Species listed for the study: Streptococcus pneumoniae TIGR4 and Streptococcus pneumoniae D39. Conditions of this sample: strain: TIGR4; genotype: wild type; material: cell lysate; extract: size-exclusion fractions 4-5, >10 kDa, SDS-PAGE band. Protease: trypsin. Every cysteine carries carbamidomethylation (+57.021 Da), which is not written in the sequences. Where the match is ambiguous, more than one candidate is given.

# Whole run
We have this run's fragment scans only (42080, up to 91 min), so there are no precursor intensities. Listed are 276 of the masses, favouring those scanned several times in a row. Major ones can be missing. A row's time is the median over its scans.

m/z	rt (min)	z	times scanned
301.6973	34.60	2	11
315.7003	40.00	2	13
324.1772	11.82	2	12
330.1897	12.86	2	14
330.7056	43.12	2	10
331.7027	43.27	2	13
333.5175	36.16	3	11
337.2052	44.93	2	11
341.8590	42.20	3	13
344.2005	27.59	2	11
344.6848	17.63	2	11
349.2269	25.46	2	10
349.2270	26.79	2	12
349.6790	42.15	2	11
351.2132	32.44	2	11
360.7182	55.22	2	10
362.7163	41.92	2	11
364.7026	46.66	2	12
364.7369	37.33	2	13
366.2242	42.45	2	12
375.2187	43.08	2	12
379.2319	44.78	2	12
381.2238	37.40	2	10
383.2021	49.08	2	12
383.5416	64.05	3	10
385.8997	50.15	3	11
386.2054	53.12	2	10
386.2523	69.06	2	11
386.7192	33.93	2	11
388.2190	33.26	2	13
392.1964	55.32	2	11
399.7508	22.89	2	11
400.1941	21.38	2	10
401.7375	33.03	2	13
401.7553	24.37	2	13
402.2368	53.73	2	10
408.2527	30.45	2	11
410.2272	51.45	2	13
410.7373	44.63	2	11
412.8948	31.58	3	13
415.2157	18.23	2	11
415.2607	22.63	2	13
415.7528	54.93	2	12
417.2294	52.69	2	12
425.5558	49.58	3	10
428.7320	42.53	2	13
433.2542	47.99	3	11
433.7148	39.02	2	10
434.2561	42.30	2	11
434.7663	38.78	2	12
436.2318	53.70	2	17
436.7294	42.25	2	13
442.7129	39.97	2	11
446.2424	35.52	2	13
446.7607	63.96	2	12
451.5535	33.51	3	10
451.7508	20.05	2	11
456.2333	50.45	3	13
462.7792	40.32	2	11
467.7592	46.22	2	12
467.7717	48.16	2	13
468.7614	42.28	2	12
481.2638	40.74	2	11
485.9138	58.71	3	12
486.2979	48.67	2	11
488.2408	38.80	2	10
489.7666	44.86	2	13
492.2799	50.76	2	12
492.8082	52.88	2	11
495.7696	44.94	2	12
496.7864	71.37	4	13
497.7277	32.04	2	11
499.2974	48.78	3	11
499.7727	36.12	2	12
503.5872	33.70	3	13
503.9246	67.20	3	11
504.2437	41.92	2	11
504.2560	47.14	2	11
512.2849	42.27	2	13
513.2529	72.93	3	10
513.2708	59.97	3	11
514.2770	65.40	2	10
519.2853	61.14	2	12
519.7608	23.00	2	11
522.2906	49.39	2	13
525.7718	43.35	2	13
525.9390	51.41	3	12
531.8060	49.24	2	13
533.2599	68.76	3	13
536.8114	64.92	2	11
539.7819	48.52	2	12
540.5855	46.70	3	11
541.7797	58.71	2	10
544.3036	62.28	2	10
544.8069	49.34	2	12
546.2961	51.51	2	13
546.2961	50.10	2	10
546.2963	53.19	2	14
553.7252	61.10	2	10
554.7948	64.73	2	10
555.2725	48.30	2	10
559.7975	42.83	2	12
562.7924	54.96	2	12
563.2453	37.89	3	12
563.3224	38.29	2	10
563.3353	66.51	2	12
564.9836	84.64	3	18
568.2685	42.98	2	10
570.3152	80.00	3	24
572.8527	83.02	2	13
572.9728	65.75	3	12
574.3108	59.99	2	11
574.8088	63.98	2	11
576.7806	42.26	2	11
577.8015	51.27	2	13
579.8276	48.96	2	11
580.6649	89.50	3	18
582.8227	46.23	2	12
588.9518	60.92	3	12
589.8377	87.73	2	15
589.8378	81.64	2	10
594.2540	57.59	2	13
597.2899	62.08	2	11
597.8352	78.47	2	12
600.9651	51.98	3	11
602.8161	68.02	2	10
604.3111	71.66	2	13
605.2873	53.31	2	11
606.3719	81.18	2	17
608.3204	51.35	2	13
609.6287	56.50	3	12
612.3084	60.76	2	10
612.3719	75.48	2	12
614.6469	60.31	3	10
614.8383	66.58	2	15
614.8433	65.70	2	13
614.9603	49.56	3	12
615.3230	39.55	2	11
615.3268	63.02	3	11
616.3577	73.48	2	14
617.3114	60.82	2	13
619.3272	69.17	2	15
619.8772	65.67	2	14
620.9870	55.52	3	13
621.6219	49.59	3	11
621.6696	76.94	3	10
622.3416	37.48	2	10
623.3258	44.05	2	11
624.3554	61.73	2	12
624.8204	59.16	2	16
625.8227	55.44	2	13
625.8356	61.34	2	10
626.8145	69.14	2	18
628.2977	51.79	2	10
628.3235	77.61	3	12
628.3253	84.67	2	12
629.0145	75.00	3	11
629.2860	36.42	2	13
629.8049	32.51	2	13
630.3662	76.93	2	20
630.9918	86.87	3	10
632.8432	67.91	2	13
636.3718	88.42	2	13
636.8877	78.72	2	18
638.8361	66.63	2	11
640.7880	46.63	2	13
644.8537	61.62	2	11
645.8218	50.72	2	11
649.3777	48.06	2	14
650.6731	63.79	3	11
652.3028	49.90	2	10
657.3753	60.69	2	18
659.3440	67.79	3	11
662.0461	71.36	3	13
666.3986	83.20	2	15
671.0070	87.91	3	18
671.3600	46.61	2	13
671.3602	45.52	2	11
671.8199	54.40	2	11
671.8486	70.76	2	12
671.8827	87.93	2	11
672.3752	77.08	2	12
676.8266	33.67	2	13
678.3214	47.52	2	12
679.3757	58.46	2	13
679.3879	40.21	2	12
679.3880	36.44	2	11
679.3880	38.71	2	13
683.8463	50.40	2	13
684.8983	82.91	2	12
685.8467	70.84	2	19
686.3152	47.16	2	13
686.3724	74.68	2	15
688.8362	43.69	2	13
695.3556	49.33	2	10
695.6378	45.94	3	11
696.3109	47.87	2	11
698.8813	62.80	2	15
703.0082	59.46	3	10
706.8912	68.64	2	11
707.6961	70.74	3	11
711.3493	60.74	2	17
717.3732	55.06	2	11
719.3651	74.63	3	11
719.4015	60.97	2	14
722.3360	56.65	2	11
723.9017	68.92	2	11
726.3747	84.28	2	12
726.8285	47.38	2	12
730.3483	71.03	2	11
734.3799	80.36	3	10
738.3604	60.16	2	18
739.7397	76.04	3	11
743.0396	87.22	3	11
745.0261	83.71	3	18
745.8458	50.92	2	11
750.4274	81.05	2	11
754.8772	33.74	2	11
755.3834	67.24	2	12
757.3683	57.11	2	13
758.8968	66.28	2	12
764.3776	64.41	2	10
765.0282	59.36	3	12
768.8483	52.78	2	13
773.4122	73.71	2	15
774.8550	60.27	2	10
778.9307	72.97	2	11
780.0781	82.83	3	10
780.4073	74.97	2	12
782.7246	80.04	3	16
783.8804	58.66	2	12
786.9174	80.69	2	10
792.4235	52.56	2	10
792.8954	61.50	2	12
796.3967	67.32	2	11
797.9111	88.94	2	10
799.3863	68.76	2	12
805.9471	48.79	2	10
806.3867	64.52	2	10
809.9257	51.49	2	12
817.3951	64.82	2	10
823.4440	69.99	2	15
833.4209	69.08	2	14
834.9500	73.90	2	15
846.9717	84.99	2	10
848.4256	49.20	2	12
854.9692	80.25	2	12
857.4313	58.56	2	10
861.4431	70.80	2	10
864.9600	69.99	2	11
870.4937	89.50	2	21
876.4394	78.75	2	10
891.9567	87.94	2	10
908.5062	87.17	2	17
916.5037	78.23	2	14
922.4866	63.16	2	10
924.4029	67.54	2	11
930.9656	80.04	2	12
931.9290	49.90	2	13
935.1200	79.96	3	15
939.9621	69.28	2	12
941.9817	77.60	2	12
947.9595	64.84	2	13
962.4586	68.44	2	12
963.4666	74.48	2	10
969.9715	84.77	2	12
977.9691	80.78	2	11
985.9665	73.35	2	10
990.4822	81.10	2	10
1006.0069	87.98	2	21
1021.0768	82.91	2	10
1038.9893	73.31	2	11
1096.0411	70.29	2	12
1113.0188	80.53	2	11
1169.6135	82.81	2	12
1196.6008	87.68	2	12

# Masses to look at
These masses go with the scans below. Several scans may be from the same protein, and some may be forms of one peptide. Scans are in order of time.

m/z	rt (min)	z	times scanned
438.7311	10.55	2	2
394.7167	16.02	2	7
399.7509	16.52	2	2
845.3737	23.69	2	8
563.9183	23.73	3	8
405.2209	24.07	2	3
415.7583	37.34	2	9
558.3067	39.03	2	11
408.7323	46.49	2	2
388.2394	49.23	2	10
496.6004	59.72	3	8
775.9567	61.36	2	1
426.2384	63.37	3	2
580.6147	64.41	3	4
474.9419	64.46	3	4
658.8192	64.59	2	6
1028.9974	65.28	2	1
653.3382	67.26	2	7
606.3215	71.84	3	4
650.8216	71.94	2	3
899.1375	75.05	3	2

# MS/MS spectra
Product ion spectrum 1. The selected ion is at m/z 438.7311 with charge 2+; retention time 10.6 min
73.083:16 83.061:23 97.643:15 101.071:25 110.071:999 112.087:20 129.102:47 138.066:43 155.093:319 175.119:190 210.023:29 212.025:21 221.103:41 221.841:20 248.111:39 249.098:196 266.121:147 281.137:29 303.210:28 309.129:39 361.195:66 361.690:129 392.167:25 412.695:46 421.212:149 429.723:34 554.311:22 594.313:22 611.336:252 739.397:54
Peak annotations:
Imm-Q	101.07
Imm-H	110.07
Imm-R-NH3	112.09
y1	175.12
b2-H2O	248.11
b2-NH3	249.10
b2	266.12
y2	303.21
int. GGGH	309.13
y7-NH3++	361.69
p-H2O++	429.72
y5	554.31
y6-NH3	594.31
y6	611.34
y7	739.40
First choice: HQGGGHKR - 99%

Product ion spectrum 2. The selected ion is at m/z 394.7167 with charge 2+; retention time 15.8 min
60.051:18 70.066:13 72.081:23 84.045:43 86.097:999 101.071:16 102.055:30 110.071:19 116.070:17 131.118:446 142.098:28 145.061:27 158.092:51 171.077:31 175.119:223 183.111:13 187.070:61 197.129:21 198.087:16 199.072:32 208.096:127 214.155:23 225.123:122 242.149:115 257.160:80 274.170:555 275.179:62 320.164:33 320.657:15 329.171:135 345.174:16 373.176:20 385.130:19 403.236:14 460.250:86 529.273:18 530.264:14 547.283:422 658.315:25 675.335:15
Peak annotations:
Imm-V	72.08
Imm-E-H2O	84.05
Imm-L/I	86.10
Imm-Q	101.07
Imm-E	102.06
int. SG	145.06
y1-NH3	158.09
y1	175.12
int. GE	187.07
a2	214.16
b2-NH3	225.12
b2	242.15
y2-NH3	257.16
y6-H2O++	329.17
y4	460.25
y5-H2O	529.27
y5	547.28
y6-NH3	658.32
y6	675.34
First choice: LQSGEVR - 99%

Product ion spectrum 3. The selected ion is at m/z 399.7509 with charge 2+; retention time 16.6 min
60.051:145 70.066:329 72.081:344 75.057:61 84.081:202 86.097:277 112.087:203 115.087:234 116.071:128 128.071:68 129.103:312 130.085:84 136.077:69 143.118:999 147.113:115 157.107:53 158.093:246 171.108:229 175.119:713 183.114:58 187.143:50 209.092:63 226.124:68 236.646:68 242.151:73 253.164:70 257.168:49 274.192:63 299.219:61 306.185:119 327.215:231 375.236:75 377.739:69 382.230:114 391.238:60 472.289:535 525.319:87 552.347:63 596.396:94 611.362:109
Peak annotations:
Imm-P	70.07
Imm-V	72.08
Imm-L/I	86.10
Imm-R-NH3	112.09
a2	143.12
y1-H2O	157.11
y1-NH3	158.09
y1	175.12
y4++	236.65
y2	274.19
a3	299.22
y5-NH3++	306.19
b3	327.22
y3	375.24
p-NH3++	391.24
y4	472.29
b5	525.32
y5-NH3	611.36
First choice: GIRPTVR - 90%

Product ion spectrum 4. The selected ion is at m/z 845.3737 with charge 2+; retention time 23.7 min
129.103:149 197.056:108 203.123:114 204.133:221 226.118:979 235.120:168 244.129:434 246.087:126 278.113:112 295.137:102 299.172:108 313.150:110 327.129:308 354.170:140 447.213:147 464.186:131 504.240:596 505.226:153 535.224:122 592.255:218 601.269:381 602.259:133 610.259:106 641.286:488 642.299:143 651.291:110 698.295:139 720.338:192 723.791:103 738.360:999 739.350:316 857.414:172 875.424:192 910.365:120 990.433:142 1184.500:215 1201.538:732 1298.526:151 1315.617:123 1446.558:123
Peak annotations:
y1-H2O	129.10
y2	204.13
b3-H2O	226.12
int. HP	235.12
b3	244.13
int. PND	327.13
y5	447.21
int. PNDH	464.19
y6	504.24
int. PHGGGE	535.22
y12-H2O++	592.26
y12++	601.27
int. PNDHPH	698.30
y8-H2O	720.34
y8	738.36
y9-H2O	857.41
y9	875.42
y10	990.43
y12-NH3	1184.50
y12	1201.54
y13-NH3	1298.53
First choice: GSVMNPNDHPHGGGEGK - 99%

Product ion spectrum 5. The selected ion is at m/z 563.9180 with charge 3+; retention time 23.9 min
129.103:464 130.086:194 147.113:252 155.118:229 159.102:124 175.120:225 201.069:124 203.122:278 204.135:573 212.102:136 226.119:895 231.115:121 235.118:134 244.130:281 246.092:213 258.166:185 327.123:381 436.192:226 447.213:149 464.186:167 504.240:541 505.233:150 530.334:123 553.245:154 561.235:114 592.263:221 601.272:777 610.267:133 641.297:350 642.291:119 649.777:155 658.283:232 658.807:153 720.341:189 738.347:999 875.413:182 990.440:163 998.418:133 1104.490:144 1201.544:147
The same neutral mass as scan 4, at another charge and at about the same time. Recurring here: that scan's y2, y5, y6, y8, y9, y10, y12 and y12++.
Peak annotations:
y1-H2O	129.10
y1-NH3	130.09
y1	147.11
int. VM-CO	203.12
y2	204.14
int. NP	212.10
b3-H2O	226.12
int. VM	231.12
int. HP	235.12
b3	244.13
int. MN	246.09
y5	447.21
int. PNDH	464.19
y6	504.24
y12-H2O++	592.26
y12++	601.27
y7	641.30
y13-NH3++	649.78
y13++	658.28
y8-H2O	720.34
y8	738.35
y9	875.41
y10	990.44
y11	1104.49
y12	1201.54
First choice: GSVMNPNDHPHGGGEGK - 99%

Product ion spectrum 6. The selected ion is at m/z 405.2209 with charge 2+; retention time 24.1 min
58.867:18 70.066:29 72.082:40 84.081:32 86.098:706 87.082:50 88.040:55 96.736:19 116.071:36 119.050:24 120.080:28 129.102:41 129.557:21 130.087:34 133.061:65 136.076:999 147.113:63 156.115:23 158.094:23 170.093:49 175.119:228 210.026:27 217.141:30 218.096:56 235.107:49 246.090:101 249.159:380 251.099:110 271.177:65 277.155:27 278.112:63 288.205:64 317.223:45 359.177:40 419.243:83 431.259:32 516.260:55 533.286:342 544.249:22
Peak annotations: none
First choice: no confident match

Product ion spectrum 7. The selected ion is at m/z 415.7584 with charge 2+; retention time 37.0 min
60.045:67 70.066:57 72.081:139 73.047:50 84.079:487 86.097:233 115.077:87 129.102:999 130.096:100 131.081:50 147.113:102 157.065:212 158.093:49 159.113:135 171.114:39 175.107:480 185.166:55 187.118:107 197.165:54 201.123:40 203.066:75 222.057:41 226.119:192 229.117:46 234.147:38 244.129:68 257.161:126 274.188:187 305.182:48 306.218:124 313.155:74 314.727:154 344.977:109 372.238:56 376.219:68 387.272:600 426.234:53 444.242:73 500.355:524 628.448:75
Peak annotations:
a1	60.05
Imm-V	72.08
Imm-K-NH3	84.08
Imm-L/I	86.10
y1-NH3	158.09
b2	203.07
int. DK	244.13
y2-NH3	257.16
y2	274.19
y5-NH3++	306.22
b3-H2O	313.16
y5++	314.73
y6++	372.24
y3	387.27
b4-H2O	426.23
b4	444.24
y4	500.36
y5	628.45
First choice: SDKLIVR - 99%

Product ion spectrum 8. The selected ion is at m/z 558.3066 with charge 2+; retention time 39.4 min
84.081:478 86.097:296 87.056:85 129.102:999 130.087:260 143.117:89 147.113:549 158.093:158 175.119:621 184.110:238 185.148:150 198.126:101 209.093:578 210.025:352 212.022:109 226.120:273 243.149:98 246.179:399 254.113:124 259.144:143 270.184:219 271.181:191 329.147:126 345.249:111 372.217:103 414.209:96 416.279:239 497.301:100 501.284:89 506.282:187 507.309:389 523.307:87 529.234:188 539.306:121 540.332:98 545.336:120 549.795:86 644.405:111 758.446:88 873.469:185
Peak annotations:
Imm-K-NH3	84.08
a1	87.06
y1-H2O	129.10
y1-NH3	130.09
y1	147.11
b2-NH3	226.12
b2	243.15
y2	246.18
int. AVV	270.18
int. DNV	329.15
y3	345.25
y4	416.28
y9++	501.28
y5	545.34
p-NH3++	549.80
y6	644.41
y7	758.45
y8	873.47
First choice: NKDNVEAVVK - 99%

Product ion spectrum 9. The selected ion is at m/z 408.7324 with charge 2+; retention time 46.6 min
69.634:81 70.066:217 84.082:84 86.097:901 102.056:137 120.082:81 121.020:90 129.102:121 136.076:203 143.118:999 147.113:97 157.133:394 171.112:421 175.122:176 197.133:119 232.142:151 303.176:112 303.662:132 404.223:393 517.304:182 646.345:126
Peak annotations: none
First choice: unassigned

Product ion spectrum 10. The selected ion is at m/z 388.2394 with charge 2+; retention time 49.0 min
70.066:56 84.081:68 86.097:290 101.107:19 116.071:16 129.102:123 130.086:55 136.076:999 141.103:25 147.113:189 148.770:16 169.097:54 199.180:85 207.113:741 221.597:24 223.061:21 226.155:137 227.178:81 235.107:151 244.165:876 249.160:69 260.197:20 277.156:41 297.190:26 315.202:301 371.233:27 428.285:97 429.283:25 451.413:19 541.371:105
Peak annotations:
Imm-P	70.07
Imm-K-NH3	84.08
Imm-L/I	86.10
Imm-K	101.11
y1-H2O	129.10
y1-NH3	130.09
Imm-Y	136.08
int. AP-CO	141.10
y1	147.11
int. AP	169.10
a2	207.11
y2-H2O	226.16
b2	235.11
y2	244.17
int. YI-CO	249.16
int. YI	277.16
y3-H2O	297.19
y3	315.20
y4	428.29
y5	541.37
First choice: AYIIAPK - 99%

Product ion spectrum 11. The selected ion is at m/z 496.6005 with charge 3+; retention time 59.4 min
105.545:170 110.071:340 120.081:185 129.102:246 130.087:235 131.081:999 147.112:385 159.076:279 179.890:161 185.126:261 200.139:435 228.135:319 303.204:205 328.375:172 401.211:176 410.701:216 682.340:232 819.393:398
Peak annotations:
Imm-H	110.07
y1-H2O	129.10
y1-NH3	130.09
a2	131.08
y1	147.11
b2	159.08
int. IA	185.13
int. NI-CO	200.14
int. NI	228.14
y3	303.20
y4-NH3	401.21
y6	682.34
y7	819.39
First choice: SANIALVHYTDGVK - 90%

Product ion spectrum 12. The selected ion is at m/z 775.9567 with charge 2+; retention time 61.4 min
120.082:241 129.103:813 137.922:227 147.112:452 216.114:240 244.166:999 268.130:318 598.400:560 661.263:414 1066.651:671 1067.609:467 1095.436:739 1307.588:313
Peak annotations:
y1-H2O	129.10
y1	147.11
y6	598.40
y10	1066.65
First choice: KAPSTPWGKPALGLK - 60%

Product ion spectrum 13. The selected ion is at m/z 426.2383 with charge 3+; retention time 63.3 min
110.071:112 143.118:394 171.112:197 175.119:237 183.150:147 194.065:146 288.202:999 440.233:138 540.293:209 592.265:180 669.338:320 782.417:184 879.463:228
Peak annotations:
Imm-H	110.07
a2	143.12
b2	171.11
y1	175.12
y2	288.20
y7++	440.23
y4	540.29
y5	669.34
y6	782.42
y7	879.46
First choice: LGINPLEHDIR - 99%

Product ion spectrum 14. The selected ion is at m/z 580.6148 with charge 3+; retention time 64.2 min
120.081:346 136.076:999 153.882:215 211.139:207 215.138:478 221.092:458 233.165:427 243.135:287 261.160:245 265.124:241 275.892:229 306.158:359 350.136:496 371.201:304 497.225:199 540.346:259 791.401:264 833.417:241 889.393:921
Peak annotations:
Imm-F	120.08
Imm-Y	136.08
int. EI-CO	215.14
b2	221.09
int. IF-CO	233.17
int. EI	243.14
int. IF	261.16
b3	350.14
y3	371.20
b7-H2O	833.42
y7	889.39
First choice: YGEIFIQPEYEHSK - 90%

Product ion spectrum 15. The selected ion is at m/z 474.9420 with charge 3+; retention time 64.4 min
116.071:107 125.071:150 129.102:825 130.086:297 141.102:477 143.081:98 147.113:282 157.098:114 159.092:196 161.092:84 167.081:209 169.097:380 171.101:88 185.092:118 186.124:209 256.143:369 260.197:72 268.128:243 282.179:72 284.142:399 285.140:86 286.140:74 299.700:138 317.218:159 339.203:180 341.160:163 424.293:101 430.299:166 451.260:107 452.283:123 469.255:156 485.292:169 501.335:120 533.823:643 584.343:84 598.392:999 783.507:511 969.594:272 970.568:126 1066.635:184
Peak annotations:
y1-H2O	129.10
y1-NH3	130.09
a2	141.10
y1	147.11
int. PS-CO	157.10
Imm-W	159.09
int. PS-H2O	167.08
b2	169.10
int. PS	185.09
int. GK	186.12
y2	260.20
int. PST-H2O	268.13
int. PAL	282.18
int. PST	286.14
y6++	299.70
y3	317.22
int. PALG	339.20
int. PWG	341.16
y4	430.30
y13+++	451.26
int. PALGL	452.28
int. PWGK	469.26
y9++	485.29
y5	501.34
y10++	533.82
y11++	584.34
y6	598.39
y8	783.51
y9	969.59
y10	1066.64
First choice: APSTPWGKPALGLK - 99%

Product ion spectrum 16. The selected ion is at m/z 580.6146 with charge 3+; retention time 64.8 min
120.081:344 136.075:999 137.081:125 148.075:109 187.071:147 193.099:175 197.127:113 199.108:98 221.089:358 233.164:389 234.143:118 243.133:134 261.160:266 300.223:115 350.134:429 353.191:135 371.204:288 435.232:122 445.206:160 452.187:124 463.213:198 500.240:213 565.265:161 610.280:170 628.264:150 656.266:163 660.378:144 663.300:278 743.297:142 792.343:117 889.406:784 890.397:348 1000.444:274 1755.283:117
The same precursor as scan 14. Recurring here: that scan's b2, b3, y3 and y7.
Peak annotations:
Imm-F	120.08
Imm-Y	136.08
Imm-Y 13C	137.08
int. GE	187.07
a2	193.10
b2	221.09
y2	234.14
int. EI	243.13
b3	350.13
y3-H2O	353.19
y3	371.20
y7++	445.21
b4	463.21
y4	500.24
b5	610.28
y5	663.30
y6	792.34
y7	889.41
y8-NH3	1000.44
First choice: YGEIFIQPEYEHSK - 99%

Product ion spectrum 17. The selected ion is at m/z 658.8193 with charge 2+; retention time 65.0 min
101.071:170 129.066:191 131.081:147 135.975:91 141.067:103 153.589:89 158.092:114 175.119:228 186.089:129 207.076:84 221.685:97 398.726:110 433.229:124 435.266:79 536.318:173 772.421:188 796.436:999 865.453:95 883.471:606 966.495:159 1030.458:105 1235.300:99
Peak annotations:
a2	101.07
b2	129.07
a3	158.09
y1	175.12
b3	186.09
y6++	398.73
y7-H2O++	433.23
y3	435.27
y4	536.32
y6	796.44
y7-H2O	865.45
y7	883.47
First choice: GAGTM[+15.9949]SPYTFLR - 99%

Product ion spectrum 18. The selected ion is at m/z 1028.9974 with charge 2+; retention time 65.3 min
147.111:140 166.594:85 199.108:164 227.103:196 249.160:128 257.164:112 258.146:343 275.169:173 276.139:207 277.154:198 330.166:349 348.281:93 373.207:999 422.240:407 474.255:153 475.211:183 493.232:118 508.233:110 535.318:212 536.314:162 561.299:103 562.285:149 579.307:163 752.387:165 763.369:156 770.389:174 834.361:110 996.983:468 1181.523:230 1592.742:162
Peak annotations:
y1	147.11
y2-H2O	258.15
y3	373.21
y4	474.26
y5	561.30
y7	763.37
b7	834.36
b10	1181.52
First choice: RNM[+15.9949]TSLDFAEITTSTPEK - 90%

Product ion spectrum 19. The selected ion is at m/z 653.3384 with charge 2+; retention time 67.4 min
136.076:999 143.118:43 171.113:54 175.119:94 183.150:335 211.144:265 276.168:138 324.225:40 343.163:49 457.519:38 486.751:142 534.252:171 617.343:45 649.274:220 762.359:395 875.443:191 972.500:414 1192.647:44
Peak annotations:
Imm-Y	136.08
a2	143.12
b2	171.11
y1	175.12
int. PL-CO	183.15
int. PL	211.14
y2	276.17
int. PLL	324.23
y8++	486.75
y4	534.25
y5	649.27
y6	762.36
y7	875.44
y8	972.50
First choice: LGYPLLDEETR - 99%

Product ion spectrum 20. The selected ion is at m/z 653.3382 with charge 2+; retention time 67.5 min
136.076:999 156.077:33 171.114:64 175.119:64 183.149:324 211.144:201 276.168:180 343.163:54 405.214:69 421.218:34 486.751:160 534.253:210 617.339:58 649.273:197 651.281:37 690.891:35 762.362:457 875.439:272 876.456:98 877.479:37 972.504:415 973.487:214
Same precursor as scan 19 and at about the same time. Recurring here: scan 19's y1, y2, y4, y5, y6, y7, y8 and y8++.
Peak annotations:
Imm-Y	136.08
b2	171.11
y1	175.12
int. PL-CO	183.15
int. PL	211.14
y2	276.17
y3	405.21
y8++	486.75
y4	534.25
y5	649.27
y6	762.36
y7	875.44
y8	972.50
First choice: LGYPLLDEETR - 99%

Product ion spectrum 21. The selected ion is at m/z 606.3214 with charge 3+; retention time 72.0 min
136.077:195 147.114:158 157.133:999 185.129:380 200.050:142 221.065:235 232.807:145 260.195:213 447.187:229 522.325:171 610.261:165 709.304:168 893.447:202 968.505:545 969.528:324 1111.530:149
Peak annotations:
Imm-Y	136.08
y1	147.11
a2	157.13
b2	185.13
y2	260.20
int. PAYD	447.19
y4	522.33
y8	968.51
First choice: ALEEGLVHPAYDYVLK - 90%

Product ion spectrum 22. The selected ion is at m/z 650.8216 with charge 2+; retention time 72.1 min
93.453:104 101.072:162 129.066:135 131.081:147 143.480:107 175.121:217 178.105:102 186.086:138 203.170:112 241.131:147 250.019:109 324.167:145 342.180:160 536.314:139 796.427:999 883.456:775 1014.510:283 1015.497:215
Against scan 17, this peptide measures about 16.00 Da lighter. Shared peaks include that scan's b2, b3, y1, y4, y6 and y7.
Peak annotations:
a2	101.07
b2	129.07
y1	175.12
b3	186.09
y4	536.31
y6	796.43
y7	883.46
y8	1014.51
First choice: GAGTMSPYTFLR - 99%

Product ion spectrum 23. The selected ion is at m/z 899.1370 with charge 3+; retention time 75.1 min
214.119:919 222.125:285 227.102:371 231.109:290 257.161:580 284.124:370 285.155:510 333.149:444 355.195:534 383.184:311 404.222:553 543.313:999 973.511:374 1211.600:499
Peak annotations:
b3	214.12
a4	257.16
int. PEG	284.12
b4	285.16
y5	543.31
y9	973.51
First choice: GVGAFPEGVSQTQLITHSTLEGPIEK - 60%

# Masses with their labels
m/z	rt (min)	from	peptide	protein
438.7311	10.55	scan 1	HQGGGHKR	rplB
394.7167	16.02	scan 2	LQSGEVR	rplB
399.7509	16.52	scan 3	GIRPTVR	rplB
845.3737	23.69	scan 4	GSVMNPNDHPHGGGEGK	rplB
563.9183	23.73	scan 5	GSVMNPNDHPHGGGEGK	rplB
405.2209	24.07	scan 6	not assigned	-
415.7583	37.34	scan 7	SDKLIVR	rplB
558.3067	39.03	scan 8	NKDNVEAVVK	rplB
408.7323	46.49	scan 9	not assigned	-
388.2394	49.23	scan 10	AYIIAPK	rplB
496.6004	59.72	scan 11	SANIALVHYTDGVK	rplB
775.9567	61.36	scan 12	KAPSTPWGKPALGLK (uncertain)	rplB, if the peptide is right
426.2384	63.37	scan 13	LGINPLEHDIR	glyQ
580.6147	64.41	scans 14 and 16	YGEIFIQPEYEHSK	glyQ
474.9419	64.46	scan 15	APSTPWGKPALGLK	rplB
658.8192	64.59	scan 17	GAGTM[+15.9949]SPYTFLR	glyQ
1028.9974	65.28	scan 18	RNM[+15.9949]TSLDFAEITTSTPEK	rplB
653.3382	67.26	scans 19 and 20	LGYPLLDEETR	glyQ
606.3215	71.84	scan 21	ALEEGLVHPAYDYVLK	glyQ
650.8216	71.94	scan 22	GAGTMSPYTFLR	glyQ
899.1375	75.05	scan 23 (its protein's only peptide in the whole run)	GVGAFPEGVSQTQLITHSTLEGPIEK (uncertain)	PTS system, IIC component, putative (A0A0H2ZQC7), if the peptide is right (rests on one peptide)

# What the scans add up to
- Scans 1, 2, 3, 4, 5, 7, 8, 10, 11, 15 and 18: 10 peptides of Large ribosomal subunit protein uL2 (rplB, Q04MN3). These scans cover residues 14-31, 53-60, 70-79, 88-108, 176-182, 215-238, 245-258 and 266-272 of its 277 residues. Scan 12 may belong here too.
- Scans 13, 14, 16, 17, 19, 20, 21 and 22: 5 peptides of Glycine--tRNA ligase alpha subunit (glyQ, Q04JM7). These scans cover residues 34-45, 103-113, 189-202, 227-242 and 286-296 of its 305 residues.